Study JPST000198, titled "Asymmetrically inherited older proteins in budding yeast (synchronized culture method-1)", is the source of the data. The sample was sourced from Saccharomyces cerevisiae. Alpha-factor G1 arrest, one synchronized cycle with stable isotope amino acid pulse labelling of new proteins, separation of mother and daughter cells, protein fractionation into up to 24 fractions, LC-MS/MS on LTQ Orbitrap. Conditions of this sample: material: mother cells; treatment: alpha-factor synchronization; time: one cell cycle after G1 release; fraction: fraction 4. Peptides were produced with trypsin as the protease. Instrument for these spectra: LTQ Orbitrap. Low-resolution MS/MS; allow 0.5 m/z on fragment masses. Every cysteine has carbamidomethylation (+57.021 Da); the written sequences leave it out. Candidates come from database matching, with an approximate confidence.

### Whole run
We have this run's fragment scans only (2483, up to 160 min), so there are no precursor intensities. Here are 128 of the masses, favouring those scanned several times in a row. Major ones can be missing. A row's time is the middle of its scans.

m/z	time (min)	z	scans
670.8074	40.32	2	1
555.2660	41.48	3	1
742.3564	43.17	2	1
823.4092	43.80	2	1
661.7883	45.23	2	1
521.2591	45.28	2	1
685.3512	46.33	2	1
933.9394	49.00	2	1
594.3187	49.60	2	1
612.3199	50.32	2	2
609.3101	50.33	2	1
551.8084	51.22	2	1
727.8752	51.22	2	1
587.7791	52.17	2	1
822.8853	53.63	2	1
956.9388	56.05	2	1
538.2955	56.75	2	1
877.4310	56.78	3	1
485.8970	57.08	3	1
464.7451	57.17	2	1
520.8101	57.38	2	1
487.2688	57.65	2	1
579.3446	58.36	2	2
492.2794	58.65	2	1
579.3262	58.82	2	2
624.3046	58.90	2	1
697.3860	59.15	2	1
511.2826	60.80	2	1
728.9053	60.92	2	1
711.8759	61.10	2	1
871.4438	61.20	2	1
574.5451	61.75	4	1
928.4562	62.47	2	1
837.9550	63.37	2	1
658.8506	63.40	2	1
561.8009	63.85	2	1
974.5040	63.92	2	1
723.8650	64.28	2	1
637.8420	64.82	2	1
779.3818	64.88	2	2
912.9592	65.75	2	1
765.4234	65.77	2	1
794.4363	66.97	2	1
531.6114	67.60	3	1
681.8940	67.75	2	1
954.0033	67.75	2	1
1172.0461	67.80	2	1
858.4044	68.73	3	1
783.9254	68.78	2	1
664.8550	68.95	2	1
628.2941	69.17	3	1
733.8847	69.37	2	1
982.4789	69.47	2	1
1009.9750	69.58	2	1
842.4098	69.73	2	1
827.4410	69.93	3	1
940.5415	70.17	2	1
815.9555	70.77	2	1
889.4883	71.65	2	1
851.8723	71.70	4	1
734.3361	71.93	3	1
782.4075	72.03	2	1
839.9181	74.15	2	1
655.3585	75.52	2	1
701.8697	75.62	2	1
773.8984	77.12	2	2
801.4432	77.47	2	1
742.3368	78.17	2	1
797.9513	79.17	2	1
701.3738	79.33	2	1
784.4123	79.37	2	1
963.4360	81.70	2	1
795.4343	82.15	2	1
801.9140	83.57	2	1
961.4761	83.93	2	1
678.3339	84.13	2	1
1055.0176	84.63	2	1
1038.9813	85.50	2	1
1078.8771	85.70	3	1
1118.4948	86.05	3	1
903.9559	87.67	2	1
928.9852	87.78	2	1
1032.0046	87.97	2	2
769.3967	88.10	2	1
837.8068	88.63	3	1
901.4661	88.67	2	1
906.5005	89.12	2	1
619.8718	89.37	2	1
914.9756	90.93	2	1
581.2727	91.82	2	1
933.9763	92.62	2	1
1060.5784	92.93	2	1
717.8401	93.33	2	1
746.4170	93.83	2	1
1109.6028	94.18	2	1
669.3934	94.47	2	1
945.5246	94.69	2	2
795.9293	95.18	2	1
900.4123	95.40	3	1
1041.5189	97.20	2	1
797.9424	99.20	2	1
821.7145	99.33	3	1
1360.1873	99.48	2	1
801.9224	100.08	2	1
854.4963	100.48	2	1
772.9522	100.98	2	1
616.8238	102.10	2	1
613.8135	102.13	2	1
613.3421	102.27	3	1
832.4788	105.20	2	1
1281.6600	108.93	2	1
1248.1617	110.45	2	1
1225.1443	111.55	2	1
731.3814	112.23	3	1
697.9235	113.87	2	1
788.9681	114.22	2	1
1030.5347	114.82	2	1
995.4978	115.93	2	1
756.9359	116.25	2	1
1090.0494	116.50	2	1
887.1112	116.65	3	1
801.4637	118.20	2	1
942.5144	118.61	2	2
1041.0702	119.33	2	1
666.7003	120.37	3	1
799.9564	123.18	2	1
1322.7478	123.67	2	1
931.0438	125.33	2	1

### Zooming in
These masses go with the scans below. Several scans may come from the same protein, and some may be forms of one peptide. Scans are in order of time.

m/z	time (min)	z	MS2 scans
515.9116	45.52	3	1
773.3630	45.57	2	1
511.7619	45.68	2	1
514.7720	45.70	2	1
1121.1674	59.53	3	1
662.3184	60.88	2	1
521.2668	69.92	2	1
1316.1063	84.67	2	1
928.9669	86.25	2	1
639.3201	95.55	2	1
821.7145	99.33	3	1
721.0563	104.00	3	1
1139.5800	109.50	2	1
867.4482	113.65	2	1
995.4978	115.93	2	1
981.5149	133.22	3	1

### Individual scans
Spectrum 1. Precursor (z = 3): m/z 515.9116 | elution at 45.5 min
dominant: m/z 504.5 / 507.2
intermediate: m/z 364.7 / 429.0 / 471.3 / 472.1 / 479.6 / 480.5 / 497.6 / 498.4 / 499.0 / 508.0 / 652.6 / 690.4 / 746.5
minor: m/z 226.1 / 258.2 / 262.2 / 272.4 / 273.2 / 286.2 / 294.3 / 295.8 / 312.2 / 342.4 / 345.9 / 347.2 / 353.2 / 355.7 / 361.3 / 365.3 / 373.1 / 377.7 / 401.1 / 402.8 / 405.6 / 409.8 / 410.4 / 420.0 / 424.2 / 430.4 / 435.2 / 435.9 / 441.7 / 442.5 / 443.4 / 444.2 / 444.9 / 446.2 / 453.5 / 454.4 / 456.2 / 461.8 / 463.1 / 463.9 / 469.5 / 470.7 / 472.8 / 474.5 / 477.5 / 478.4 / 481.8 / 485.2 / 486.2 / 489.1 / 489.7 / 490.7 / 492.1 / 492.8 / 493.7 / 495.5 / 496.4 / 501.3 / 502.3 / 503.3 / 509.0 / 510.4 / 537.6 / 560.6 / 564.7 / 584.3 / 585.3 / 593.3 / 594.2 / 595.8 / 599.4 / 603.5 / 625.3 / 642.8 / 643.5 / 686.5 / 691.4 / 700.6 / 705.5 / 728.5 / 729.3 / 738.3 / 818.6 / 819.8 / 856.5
Peptide candidates:
- FHANEEQSELVDK (0.99)
From: RNA exonuclease NGL2 (NGL2, Q03264)
Peak annotations: y2 262.2, y3 361.3, y6 690.4, y7²⁺ 409.8, b5 599.4, b6²⁺ 364.7, b7²⁺ 429.0, y6 13C 691.4

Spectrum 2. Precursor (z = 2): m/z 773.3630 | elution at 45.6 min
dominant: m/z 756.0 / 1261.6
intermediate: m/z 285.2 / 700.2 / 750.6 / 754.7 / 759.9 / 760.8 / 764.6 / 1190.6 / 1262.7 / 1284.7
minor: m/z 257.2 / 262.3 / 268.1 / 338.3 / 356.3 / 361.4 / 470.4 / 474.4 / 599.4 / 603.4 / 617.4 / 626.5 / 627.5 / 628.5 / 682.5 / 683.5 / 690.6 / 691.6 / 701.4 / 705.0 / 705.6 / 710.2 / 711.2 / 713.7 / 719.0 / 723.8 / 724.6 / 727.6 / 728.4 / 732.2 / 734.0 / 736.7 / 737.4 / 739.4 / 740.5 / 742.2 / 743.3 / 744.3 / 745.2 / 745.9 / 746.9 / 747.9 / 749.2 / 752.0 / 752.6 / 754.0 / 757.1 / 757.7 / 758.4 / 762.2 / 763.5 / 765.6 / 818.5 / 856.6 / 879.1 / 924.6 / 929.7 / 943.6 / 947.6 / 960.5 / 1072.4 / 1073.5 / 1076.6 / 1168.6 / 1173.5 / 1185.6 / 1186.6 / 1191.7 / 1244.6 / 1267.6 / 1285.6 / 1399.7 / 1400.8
The same neutral mass as scan 1, in a different charge state and at about the same time. Recurring here: scan 1's b5, y2, y3 and y6.
Peptide candidates:
- FHANEEQSELVDK (0.99)
From: RNA exonuclease NGL2 (NGL2, Q03264)
Peak annotations: y2 262.3, y3 361.4, y5 603.4, y6 690.6, y7 818.5, y8 947.6, y9 1076.6, y10 1190.6, y11 1261.6, y12²⁺ 700.2, b2 285.2, b3 356.3, b5 599.4, b6 728.4, b7 856.6, b8 943.6, b9 1072.4, b10 1185.6, b11 1284.7, b12 1399.7, y11-NH3 1244.6, parent-H2O²⁺ 764.6, y6 13C 691.6, b9 13C 1073.5, b10 13C 1186.6, y10 13C 1191.7, y11 13C 1262.7, b11 13C 1285.6, b12 13C 1400.8

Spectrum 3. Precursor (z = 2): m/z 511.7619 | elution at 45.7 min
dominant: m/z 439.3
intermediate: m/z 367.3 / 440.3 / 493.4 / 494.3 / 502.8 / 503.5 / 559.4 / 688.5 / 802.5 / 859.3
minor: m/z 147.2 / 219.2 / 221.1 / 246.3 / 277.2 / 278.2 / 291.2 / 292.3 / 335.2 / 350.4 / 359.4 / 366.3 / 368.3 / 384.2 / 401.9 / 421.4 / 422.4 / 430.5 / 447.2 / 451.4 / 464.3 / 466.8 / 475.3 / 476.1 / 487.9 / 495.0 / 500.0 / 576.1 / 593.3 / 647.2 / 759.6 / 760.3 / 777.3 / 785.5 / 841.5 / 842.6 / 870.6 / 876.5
Peptide candidates:
- YGNEEALVK (0.99)
From: Arginine--tRNA ligase, cytoplasmic (YDR341C, Q05506)
Peak annotations: y1 147.2, y2 246.3, y3 359.4, y5 559.4, y6 688.5, y7 802.5, y7²⁺ 401.9, b2 221.1, b3 335.2, b4 464.3, b5 593.3, b8 876.5, y8-H2O 841.5, y8-H2O²⁺ 421.4, b7-NH3 760.3, y8 or b8-NH3 859.3, parent-H2O²⁺ 502.8

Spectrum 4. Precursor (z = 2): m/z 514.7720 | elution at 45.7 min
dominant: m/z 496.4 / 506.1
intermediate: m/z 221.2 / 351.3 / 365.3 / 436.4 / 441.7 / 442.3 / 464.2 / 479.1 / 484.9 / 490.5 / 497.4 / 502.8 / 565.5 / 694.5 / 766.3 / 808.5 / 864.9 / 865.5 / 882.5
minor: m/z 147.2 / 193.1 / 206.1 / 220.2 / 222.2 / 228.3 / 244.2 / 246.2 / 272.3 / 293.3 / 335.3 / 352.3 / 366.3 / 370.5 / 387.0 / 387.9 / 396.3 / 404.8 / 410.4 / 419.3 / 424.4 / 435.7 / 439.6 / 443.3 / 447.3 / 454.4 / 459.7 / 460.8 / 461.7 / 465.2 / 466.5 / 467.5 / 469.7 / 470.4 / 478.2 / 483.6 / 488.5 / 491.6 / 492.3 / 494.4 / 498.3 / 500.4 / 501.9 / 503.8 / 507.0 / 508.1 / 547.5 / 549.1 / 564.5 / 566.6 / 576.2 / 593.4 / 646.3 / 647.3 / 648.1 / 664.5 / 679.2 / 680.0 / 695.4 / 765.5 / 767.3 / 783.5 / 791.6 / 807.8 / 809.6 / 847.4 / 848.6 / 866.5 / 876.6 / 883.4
Against scan 3, this peptide measures about 6.02 Da heavier. Recurring here: scan 3's b2, b3, b4 and b5. Shifted by that mass, divided by the ion's charge: scan 3's y3 to 365.3, y5 to 565.5, y6 to 694.5, y7 to 808.5, y7²⁺ to 404.8.
Peptide candidates:
- YGNEEALVK[Label:13C(6)] (0.99)
From: Arginine--tRNA ligase, cytoplasmic (YDR341C, Q05506)
Peak annotations: y3 365.3, y4 436.4, y5 565.5, y6 694.5, y7 808.5, y7²⁺ 404.8, y8 865.5, b2 221.2, b3 335.3, b4 464.2, b5 593.4, b6 664.5, y8-H2O 847.4, b4-NH3 447.3, b5-NH3 576.2, b6-NH3 647.3, parent-H2O²⁺ 506.1, y3 13C 366.3, b4 13C 465.2, y5 13C 566.6, b6-NH3 13C 648.1, y6 13C 695.4, y7 13C 809.6, y8 13C 866.5

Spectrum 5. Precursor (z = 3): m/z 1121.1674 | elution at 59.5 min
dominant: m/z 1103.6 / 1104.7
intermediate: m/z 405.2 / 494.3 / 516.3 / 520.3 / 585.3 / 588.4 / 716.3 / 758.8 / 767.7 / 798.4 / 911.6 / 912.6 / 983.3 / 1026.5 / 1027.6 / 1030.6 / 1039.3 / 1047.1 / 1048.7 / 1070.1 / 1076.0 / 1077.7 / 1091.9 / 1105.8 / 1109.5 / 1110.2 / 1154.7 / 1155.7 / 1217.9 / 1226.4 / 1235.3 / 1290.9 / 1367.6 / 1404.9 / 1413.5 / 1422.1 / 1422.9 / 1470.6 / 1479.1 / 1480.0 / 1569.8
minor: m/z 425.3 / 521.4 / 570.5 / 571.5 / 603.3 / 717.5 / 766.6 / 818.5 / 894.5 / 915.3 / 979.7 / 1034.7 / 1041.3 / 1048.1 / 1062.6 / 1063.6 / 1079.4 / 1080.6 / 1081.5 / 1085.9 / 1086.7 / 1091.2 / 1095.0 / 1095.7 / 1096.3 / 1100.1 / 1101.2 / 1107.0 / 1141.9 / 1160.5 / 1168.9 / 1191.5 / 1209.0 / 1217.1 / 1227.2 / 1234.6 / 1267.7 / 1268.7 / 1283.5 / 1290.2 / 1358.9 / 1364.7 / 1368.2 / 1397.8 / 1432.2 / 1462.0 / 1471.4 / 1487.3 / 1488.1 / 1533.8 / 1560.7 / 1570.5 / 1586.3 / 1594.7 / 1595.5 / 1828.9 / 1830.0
Peptide candidates:
- HSFQEHQSVTSETNTDEHIKDIYDDTER (0.99)
From: rRNA-processing protein EBP2 (EBP2, P36049)
Peak annotations: y3 405.2, y4 520.3, y6 798.4, y7 911.6, y8 1026.5, y9 1154.7, y10 1267.7, y12 1533.8, y12²⁺ 767.7, y16²⁺ 983.3, y18²⁺ 1091.2, y21²⁺ 1234.6, y23²⁺ 1367.6, b16 1828.9, b19²⁺ 1104.7, b20²⁺ 1168.9, b25²⁺ 1479.1, b9-H2O 1062.6, b9-NH3 1063.6, b19-H2O²⁺ 1095.7, b21-H2O²⁺ 1217.1, y4 13C 521.4, y7 13C 912.6, y8 13C 1027.6, y9 13C 1155.7, b16 13C 1830.0

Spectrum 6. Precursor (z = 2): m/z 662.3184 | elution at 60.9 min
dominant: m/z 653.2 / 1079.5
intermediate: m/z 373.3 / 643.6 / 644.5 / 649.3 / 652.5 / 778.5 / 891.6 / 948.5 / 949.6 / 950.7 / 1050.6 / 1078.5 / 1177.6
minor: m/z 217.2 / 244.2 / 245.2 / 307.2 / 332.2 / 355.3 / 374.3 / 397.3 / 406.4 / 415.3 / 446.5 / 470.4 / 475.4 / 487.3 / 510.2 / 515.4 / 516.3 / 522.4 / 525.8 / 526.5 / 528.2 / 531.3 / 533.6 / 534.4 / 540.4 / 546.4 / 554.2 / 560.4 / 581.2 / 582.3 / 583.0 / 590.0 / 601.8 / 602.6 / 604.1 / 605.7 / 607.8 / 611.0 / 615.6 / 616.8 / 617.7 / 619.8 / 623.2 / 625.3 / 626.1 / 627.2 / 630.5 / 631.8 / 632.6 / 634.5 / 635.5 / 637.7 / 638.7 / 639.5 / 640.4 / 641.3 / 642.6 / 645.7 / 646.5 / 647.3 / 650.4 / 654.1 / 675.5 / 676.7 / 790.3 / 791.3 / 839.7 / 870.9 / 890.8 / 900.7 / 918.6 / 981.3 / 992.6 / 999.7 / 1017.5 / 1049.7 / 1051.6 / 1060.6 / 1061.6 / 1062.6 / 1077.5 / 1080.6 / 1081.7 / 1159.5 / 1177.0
Peptide candidates:
- LMSTLEDQVCK (0.99)
From: Midasin (MDN1, Q12019)
Peak annotations: y2 307.2, y3 406.4, y4 534.4, y5 649.3, y6 778.5, y7 891.6, y8 992.6, y9 1079.5, y9²⁺ 540.4, b2 245.2, b3 332.2, b5 546.4, b8 918.6, b9 1017.5, b10 1177.6, y9-H2O 1061.6, b4-H2O 415.3, b10-H2O 1159.5, a2 217.2, parent-H2O²⁺ 653.2, y5 13C 650.4, y9-H2O 13C 1062.6, y9 13C 1080.6

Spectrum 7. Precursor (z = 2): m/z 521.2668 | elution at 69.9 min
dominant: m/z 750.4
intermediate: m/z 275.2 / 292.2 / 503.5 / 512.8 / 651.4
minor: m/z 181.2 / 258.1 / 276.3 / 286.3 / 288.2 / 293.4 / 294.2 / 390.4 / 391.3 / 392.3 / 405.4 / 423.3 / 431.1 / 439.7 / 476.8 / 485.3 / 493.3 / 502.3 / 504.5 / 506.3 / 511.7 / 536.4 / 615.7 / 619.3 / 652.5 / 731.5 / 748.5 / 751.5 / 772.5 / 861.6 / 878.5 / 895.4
Peptide candidates:
- YQVDIEFK (0.99)
From: Oxysterol-binding protein homolog 7 (OSH7, P38755)
Peak annotations: y2 294.2, y3 423.3, y4 536.4, y5 651.4, y6 750.4, b2 292.2, b3 391.3, b4 506.3, b6 748.5, b7 895.4, b2-NH3 275.2, b3 13C 392.3, y5 13C 652.5, y6 13C 751.5

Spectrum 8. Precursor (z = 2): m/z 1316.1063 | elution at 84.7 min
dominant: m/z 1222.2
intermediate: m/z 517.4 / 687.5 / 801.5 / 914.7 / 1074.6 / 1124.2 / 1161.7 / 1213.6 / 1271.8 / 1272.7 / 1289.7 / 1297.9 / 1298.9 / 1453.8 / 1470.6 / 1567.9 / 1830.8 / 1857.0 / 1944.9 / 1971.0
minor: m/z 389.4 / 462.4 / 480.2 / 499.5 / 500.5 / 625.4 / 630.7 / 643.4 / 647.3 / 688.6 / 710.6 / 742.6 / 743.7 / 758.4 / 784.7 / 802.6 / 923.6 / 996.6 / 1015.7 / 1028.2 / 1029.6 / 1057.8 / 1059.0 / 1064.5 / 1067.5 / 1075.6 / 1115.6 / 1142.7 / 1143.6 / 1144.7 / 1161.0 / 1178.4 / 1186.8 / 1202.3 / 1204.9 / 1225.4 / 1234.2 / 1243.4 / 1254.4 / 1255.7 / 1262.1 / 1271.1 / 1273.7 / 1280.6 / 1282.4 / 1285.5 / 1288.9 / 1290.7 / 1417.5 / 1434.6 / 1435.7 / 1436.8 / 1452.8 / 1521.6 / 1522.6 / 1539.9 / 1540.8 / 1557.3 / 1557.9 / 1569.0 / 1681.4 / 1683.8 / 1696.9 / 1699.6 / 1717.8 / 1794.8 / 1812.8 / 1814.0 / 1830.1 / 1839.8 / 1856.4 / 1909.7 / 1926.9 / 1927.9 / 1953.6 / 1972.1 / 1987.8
Peptide candidates:
- STPVLYNCENEYSCINGIQELK (0.99)
From: m7GpppX diphosphatase (DCS1, Q06151)
Peak annotations: y4 517.4, y6 687.5, y7 801.5, y8 914.7, y9 1074.6, y10 1161.7, y12 1453.8, y13 1567.9, y14 1696.9, y15 1857.0, y16 1971.0, y17²⁺ 1067.5, y18²⁺ 1124.2, y20²⁺ 1222.2, b9 1064.5, b12 1470.6, b13 1557.9, b14 1717.8, b15 1830.8, b16 1944.9, y4-H2O 499.5, y10-NH3 1144.7, y12-H2O 1435.7, b6-H2O 643.4, b7-NH3 758.4, b11-H2O 1289.7, b12-H2O 1452.8, b13-H2O 1539.9, b15-H2O 1812.8, b16-H2O 1926.9, y6 13C 688.6, y7 13C 802.6, y9 13C 1075.6, y13 13C 1569.0, y16 13C 1972.1

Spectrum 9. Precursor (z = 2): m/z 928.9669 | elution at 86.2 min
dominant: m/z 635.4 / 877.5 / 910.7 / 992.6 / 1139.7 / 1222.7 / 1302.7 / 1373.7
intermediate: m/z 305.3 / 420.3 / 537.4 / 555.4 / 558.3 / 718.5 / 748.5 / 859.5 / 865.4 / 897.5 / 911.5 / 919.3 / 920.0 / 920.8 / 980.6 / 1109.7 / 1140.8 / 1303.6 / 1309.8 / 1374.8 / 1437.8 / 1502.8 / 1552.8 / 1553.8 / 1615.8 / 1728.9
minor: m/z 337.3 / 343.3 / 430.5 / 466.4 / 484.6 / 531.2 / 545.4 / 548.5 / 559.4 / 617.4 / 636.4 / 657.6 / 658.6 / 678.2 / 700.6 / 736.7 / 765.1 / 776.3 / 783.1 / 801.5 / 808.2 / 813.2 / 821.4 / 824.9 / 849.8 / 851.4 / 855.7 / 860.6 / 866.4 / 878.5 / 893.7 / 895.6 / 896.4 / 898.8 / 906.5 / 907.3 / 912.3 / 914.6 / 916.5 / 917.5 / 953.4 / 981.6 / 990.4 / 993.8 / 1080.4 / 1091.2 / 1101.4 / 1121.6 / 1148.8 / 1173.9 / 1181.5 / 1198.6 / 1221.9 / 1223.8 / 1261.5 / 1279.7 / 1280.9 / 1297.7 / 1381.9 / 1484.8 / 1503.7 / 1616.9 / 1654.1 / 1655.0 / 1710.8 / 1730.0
Peptide candidates:
- KLLEAYFDEISQDTGK (0.99)
From: Eukaryotic peptide chain release factor subunit 1 (SUP45, P12385)
Peak annotations: y3 305.3, y4 420.3, y5 548.5, y6 635.4, y7 748.5, y8 877.5, y9 992.6, y10 1139.7, y11 1302.7, y12 1373.7, y13 1502.8, y14 1615.8, y15 1728.9, b5 555.4, b6 718.5, b8 980.6, b9 1109.7, b10 1222.7, b11 1309.8, b12 1437.8, b13 1552.8, y6-H2O 617.4, y8-H2O 859.5, y10-H2O 1121.6, y13-H2O 1484.8, b3-H2O 337.3, b4-H2O 466.4, b5-H2O 537.4, y15²⁺ or b7 865.4, parent-H2O²⁺ 920.0, y6 13C 636.4, y8-H2O 13C 860.6, y8 13C 878.5, b8 13C 981.6, y9 13C 993.8, y10 13C 1140.8, b10 13C 1223.8, y11 13C 1303.6, y12 13C 1374.8, y13 13C 1503.7, b13 13C 1553.8, y14 13C 1616.9, y15 13C 1730.0

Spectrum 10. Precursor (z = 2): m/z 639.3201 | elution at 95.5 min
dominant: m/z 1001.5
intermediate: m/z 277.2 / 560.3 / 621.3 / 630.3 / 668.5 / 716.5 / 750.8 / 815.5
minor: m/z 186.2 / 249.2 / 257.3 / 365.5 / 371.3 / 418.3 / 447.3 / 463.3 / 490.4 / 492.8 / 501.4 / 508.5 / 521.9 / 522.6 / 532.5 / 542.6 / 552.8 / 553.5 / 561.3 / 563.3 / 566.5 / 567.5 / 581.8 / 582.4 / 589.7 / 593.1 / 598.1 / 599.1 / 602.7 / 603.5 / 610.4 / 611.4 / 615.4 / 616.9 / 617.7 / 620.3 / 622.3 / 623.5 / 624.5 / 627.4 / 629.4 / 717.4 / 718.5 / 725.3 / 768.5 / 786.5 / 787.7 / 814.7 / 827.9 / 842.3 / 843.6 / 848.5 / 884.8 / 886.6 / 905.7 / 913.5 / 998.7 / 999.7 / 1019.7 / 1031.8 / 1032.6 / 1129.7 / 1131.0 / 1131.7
Peptide candidates:
- FEWFDGMLVK[Label:13C(6)] (0.99)
From: Midasin (MDN1, Q12019)
Peak annotations: y5 553.5, y6 668.5, y7 815.5, y8 1001.5, y8²⁺ 501.4, b2 277.2, b3 463.3, b4 610.4, b5 725.3, b7 913.5, a2 249.2, parent-H2O²⁺ 630.3, b4 13C 611.4

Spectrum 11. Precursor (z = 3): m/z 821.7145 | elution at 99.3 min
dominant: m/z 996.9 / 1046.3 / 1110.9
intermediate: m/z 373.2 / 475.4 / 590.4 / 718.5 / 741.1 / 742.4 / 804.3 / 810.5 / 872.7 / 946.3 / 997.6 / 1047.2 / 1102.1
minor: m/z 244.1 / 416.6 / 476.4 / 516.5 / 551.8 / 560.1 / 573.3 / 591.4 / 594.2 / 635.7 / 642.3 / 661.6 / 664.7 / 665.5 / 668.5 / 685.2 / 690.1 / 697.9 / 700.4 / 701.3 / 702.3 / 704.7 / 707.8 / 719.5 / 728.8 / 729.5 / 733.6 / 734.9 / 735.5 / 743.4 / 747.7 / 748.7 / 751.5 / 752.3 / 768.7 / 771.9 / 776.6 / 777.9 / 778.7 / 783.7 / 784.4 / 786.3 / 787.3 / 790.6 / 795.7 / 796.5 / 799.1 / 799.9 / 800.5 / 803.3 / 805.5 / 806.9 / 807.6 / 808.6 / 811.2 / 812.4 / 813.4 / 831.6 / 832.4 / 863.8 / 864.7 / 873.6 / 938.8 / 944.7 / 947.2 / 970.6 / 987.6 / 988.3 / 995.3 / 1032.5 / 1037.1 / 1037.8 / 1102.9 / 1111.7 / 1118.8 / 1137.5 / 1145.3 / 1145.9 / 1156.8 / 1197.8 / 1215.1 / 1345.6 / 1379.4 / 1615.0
Peptide candidates:
- NEEVTFLHDEMSSILQDYHR (0.99)
From: Ribosome quality control complex subunit 1 (RQC1, Q05468)
Peak annotations: y3 475.4, y4 590.4, y5 718.5, y6 831.6, y7 944.7, y9 1118.8, y12²⁺ 747.7, y14²⁺ 872.7, y15²⁺ 946.3, y16²⁺ 996.9, y17²⁺ 1046.3, y18²⁺ 1110.9, y18³⁺ 741.1, b3 373.2, b8 970.6, b11 1345.6, b19²⁺ 1145.3, y13-H2O²⁺ 806.9, y18-H2O³⁺ 734.9, y19-H2O³⁺ 777.9, b13-H2O²⁺ 751.5, y3 13C 476.4, y4 13C 591.4, y5 13C 719.5, y6 13C 832.4

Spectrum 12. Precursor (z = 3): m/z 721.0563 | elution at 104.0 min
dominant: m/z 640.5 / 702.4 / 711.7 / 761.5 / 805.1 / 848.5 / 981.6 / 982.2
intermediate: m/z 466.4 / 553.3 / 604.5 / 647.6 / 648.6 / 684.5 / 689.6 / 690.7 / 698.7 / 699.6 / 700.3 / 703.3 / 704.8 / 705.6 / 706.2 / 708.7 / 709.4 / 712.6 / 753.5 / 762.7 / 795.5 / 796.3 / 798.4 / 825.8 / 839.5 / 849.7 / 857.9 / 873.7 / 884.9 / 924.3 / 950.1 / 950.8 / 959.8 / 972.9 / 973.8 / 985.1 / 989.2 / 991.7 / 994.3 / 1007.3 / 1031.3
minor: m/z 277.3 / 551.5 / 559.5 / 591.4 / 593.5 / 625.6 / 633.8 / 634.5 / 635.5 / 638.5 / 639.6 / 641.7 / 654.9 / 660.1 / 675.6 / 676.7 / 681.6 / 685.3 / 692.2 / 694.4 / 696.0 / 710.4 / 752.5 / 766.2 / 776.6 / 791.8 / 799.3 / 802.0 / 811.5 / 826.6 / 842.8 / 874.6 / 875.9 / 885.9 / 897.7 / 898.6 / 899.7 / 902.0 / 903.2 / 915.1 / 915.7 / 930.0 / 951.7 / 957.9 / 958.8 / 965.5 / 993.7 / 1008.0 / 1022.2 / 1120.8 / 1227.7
Peptide candidates:
- DKIPDLEAVSVGAILSSYQR (0.99)
From: Diphthine--ammonia ligase (DPH6, Q12429)
Peak annotations: y3 466.4, y4 553.3, y4²⁺ 277.3, y6 753.5, y17²⁺ 903.2, y18²⁺ 959.8, b7 811.5, b9 981.6, b13²⁺ 648.6, b15²⁺ 761.5, b16²⁺ 805.1, b17²⁺ 848.5, b18²⁺ 930.0, b19²⁺ 994.3, y5 or y12²⁺ 640.5

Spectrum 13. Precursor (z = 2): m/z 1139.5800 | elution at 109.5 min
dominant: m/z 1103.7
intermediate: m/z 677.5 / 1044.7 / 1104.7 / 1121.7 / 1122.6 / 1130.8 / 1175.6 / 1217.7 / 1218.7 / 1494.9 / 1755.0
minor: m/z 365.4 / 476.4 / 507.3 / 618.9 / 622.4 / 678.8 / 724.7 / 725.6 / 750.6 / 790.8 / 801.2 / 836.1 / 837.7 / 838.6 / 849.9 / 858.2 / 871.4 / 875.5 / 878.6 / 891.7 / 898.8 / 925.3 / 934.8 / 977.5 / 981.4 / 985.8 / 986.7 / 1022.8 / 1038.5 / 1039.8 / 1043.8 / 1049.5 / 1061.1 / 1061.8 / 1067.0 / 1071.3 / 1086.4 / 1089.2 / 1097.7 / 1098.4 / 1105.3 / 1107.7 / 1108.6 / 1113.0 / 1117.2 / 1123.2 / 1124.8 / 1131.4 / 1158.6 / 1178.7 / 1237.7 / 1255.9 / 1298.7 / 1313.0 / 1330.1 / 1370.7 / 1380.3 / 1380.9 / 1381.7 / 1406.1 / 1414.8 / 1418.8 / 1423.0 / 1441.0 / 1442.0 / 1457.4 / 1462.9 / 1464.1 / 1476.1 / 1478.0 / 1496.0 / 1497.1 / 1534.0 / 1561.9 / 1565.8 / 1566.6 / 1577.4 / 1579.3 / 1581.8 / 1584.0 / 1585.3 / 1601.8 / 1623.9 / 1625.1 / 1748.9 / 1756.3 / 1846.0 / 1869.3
Peptide candidates:
- MDEISTALAENSSKETLLTPK (0.75)
From: Protein phosphatase 2C homolog 7, mitochondrial (PTC7, P38797), if the peptide is right
Peak annotations: y10 1103.7, y11 1217.7, b6 677.5, b11 1175.6, b14 1478.0, y15-H2O 1584.0, b11-NH3 1158.6, parent-H2O²⁺ 1130.8, y10 13C 1104.7, y11 13C 1218.7

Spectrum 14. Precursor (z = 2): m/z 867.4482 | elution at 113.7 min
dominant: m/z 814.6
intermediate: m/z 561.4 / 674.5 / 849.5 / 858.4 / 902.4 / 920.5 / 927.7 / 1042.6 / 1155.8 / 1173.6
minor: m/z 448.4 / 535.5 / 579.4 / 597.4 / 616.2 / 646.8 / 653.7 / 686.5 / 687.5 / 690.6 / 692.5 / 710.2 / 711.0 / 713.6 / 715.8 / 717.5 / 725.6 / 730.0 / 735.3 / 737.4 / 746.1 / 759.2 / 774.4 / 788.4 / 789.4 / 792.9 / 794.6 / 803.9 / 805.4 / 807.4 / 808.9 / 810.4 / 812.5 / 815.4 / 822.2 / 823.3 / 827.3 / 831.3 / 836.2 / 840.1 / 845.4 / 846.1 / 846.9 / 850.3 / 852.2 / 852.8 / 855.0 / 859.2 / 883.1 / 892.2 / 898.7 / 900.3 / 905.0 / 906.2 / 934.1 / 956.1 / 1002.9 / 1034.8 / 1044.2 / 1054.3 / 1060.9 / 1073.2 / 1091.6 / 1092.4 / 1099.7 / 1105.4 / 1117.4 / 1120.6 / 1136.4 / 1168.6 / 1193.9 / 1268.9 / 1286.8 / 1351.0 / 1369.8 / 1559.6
Peptide candidates:
- CGFTLLDLPGVLSGER (0.99)
From: Peptide chain release factor 1, mitochondrial (MRF1, P30775)
Peak annotations: y4 448.4, y8 814.6, y9 927.7, y10 1042.6, y11 1155.8, y13 1369.8, b5 579.4, b6 692.5, b7 807.4, b8 920.5, b11 1173.6, b12 1286.8, b6-H2O 674.5, b7-H2O 789.4, b8-H2O 902.4, y5 or b5-H2O 561.4, parent-H2O²⁺ 858.4, y8 13C 815.4

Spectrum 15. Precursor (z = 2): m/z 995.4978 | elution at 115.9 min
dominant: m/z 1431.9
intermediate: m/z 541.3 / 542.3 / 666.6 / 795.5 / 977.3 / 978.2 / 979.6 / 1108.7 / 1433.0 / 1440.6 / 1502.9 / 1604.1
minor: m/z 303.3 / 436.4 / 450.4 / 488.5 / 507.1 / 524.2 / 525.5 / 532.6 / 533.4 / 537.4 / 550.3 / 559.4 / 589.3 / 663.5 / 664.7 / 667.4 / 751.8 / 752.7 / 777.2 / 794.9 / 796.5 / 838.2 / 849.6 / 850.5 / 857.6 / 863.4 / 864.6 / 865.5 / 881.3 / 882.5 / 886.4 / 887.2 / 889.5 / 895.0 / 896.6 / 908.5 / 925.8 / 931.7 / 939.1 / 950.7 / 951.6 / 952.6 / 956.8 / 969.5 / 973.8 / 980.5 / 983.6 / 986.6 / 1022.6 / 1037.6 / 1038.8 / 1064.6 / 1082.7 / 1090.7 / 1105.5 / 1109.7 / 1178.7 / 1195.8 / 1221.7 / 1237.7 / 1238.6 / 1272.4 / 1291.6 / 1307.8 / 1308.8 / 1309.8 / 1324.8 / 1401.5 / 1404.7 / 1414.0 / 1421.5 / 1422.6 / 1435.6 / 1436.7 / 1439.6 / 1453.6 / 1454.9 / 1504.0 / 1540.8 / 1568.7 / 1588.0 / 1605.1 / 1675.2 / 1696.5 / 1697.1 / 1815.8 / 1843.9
Peptide candidates:
- NSNATAPLLEAIEESFQR (0.99)
From: mRNA export factor GLE1 (GLE1, Q12315)
Peak annotations: y2 303.3, y3 450.4, y4 537.4, y5 666.6, y6 795.5, y7 908.5, y8 979.6, y9 1108.7, y10 1221.7, y12 1431.9, y13 1502.9, y14 1604.1, y15²⁺ 838.2, y16²⁺ 895.0, b6 559.4, b9 882.5, b11 1082.7, b13 1324.8, b15 1540.8, b6-H2O 541.3, b9-H2O 864.6, b9-NH3 865.5, b12-NH3 1178.7, b14-NH3 1436.7, parent-H2O²⁺ 986.6, y5 13C 667.4, y6 13C 796.5, y8 13C 980.5, y9 13C 1109.7, y12 13C 1433.0, y13 13C 1504.0, y14 13C 1605.1

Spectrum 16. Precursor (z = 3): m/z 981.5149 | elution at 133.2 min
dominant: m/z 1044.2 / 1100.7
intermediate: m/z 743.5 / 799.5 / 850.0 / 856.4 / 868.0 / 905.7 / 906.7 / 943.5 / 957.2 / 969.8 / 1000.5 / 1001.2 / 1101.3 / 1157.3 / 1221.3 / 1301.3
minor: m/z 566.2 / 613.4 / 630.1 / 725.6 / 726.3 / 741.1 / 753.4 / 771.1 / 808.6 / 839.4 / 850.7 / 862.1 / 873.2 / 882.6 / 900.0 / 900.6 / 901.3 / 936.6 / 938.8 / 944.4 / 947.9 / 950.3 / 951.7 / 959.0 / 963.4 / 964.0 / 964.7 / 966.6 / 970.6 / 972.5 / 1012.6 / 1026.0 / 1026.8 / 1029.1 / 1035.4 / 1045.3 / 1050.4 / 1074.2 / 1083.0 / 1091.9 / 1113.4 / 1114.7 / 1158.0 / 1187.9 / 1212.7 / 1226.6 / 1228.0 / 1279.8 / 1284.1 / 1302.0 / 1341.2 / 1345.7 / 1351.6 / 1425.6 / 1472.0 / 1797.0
Peptide candidates:
- DIICQIISSTITGDVVLAAAYSHELPR (0.99)
From: Large ribosomal subunit protein uL18 (RPL5, P26321)
Peak annotations: y8 972.5, y10 1114.7, y14²⁺ 771.1, y15²⁺ 799.5, y16²⁺ 850.0, y18²⁺ 957.2, y19²⁺ 1000.5, y20²⁺ 1044.2, y21²⁺ 1100.7, y22²⁺ 1157.3, y23²⁺ 1221.3, y24²⁺ 1301.3, y24³⁺ 868.0, y25³⁺ 905.7, b6 743.5, b7 856.4, b8 943.5, b12 1345.7, y24-H2O³⁺ or y24-NH3³⁺ 862.1, b8 13C 944.4

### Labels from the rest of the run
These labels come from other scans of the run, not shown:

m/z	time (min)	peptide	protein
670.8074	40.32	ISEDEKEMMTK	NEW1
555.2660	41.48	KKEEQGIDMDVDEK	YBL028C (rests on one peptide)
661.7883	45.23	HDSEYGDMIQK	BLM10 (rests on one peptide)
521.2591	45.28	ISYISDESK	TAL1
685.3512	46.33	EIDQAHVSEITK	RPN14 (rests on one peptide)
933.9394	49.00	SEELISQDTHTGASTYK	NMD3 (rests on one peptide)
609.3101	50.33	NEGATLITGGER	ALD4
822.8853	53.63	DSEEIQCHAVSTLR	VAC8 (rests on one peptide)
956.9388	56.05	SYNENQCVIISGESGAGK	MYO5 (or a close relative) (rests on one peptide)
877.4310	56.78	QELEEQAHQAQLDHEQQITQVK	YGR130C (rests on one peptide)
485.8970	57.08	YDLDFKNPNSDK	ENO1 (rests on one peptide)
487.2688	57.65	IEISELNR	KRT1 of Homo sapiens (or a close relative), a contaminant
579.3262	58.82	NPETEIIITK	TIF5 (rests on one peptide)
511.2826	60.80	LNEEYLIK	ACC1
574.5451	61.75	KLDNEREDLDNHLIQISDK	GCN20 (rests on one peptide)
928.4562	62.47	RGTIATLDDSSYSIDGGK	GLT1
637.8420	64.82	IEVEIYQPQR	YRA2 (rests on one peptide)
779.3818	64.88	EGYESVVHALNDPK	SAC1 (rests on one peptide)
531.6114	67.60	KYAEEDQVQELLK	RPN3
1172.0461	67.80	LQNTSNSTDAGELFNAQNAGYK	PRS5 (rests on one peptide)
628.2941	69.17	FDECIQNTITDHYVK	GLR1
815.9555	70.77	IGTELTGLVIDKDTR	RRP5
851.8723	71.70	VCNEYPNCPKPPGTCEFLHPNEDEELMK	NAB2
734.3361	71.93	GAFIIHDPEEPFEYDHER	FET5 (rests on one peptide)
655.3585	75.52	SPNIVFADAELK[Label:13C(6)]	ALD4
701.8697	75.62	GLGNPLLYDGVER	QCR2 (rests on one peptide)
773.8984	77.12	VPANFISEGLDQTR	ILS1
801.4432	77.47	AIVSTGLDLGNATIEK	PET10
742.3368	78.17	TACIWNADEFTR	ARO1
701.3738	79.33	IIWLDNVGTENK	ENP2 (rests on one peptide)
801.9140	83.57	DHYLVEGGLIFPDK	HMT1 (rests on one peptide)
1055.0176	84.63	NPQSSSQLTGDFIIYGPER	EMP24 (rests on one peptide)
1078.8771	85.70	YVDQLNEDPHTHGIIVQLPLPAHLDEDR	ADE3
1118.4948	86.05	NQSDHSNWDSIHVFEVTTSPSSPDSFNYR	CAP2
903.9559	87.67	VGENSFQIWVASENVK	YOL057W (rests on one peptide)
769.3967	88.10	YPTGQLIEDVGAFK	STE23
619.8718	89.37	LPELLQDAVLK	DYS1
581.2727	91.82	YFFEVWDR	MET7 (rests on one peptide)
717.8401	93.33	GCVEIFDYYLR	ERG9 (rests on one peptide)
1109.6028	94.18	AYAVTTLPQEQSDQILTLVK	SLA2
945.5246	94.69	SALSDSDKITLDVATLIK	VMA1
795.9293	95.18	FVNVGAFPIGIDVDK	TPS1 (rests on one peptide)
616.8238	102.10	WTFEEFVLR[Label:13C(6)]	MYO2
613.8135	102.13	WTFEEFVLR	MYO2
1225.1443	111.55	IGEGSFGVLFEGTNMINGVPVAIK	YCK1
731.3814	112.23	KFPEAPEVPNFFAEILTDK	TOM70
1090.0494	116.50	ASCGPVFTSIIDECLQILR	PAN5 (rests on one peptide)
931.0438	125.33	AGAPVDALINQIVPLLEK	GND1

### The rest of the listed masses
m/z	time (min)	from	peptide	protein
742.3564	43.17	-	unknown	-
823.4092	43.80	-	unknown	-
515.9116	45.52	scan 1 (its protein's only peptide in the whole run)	FHANEEQSELVDK	NGL2 (rests on one peptide)
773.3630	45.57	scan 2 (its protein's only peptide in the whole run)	FHANEEQSELVDK	NGL2 (rests on one peptide)
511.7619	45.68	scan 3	YGNEEALVK	YDR341C
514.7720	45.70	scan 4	YGNEEALVK[Label:13C(6)]	YDR341C
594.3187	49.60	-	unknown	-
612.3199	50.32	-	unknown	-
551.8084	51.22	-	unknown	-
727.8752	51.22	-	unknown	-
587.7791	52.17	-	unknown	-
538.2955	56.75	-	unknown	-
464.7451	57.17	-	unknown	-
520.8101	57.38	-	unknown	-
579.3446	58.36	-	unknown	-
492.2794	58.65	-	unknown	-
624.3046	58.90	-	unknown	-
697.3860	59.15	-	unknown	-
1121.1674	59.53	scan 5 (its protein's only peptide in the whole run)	HSFQEHQSVTSETNTDEHIKDIYDDTER	EBP2 (rests on one peptide)
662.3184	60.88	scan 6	LMSTLEDQVCK	MDN1
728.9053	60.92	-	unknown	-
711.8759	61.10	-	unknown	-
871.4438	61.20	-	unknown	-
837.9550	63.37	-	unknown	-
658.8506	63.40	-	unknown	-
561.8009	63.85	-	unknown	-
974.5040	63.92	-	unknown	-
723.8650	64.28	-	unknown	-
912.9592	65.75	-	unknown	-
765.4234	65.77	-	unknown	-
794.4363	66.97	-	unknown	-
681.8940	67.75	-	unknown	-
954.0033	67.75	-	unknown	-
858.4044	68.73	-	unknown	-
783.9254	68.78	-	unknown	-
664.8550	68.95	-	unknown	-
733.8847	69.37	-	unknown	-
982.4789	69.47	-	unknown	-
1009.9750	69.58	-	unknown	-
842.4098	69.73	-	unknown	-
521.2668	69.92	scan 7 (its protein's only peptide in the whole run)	YQVDIEFK	OSH7 (rests on one peptide)
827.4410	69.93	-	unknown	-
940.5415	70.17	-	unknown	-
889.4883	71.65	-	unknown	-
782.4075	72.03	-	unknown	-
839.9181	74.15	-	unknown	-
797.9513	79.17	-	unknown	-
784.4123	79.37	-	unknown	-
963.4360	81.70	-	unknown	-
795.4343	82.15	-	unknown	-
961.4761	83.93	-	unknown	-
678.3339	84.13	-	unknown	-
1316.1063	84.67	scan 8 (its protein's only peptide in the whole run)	STPVLYNCENEYSCINGIQELK	DCS1 (rests on one peptide)
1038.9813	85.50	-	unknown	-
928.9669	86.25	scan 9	KLLEAYFDEISQDTGK	SUP45
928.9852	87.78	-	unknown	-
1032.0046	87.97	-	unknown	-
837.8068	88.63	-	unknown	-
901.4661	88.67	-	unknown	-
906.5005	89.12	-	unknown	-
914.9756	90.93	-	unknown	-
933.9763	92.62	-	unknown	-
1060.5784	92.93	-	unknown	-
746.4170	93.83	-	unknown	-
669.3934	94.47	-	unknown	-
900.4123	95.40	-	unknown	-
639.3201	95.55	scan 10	FEWFDGMLVK[Label:13C(6)]	MDN1
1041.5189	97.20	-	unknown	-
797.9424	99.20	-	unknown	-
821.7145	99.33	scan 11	NEEVTFLHDEMSSILQDYHR	RQC1
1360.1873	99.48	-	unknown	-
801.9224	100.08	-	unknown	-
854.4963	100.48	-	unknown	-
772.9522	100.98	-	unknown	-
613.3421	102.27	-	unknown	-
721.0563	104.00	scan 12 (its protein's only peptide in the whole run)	DKIPDLEAVSVGAILSSYQR	DPH6 (rests on one peptide)
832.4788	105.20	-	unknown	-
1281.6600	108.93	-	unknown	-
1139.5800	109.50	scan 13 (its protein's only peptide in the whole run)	MDEISTALAENSSKETLLTPK (uncertain)	PTC7, if the peptide is right (rests on one peptide)
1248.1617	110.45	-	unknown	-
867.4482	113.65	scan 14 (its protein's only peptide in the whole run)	CGFTLLDLPGVLSGER	MRF1 (rests on one peptide)
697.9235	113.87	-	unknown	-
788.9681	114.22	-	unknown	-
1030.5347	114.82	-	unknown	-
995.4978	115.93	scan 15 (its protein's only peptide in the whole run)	NSNATAPLLEAIEESFQR	GLE1 (rests on one peptide)
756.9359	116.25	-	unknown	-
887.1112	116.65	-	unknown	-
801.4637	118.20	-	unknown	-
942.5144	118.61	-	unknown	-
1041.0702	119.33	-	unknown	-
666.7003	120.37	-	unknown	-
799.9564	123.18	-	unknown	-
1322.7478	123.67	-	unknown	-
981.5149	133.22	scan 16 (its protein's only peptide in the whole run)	DIICQIISSTITGDVVLAAAYSHELPR	RPL5 (rests on one peptide)

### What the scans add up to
- Scans 6 and 10: 2 peptides of Midasin (MDN1, Q12019). These scans cover residues 1914-1924 and 2192-2201 of its 4910 residues.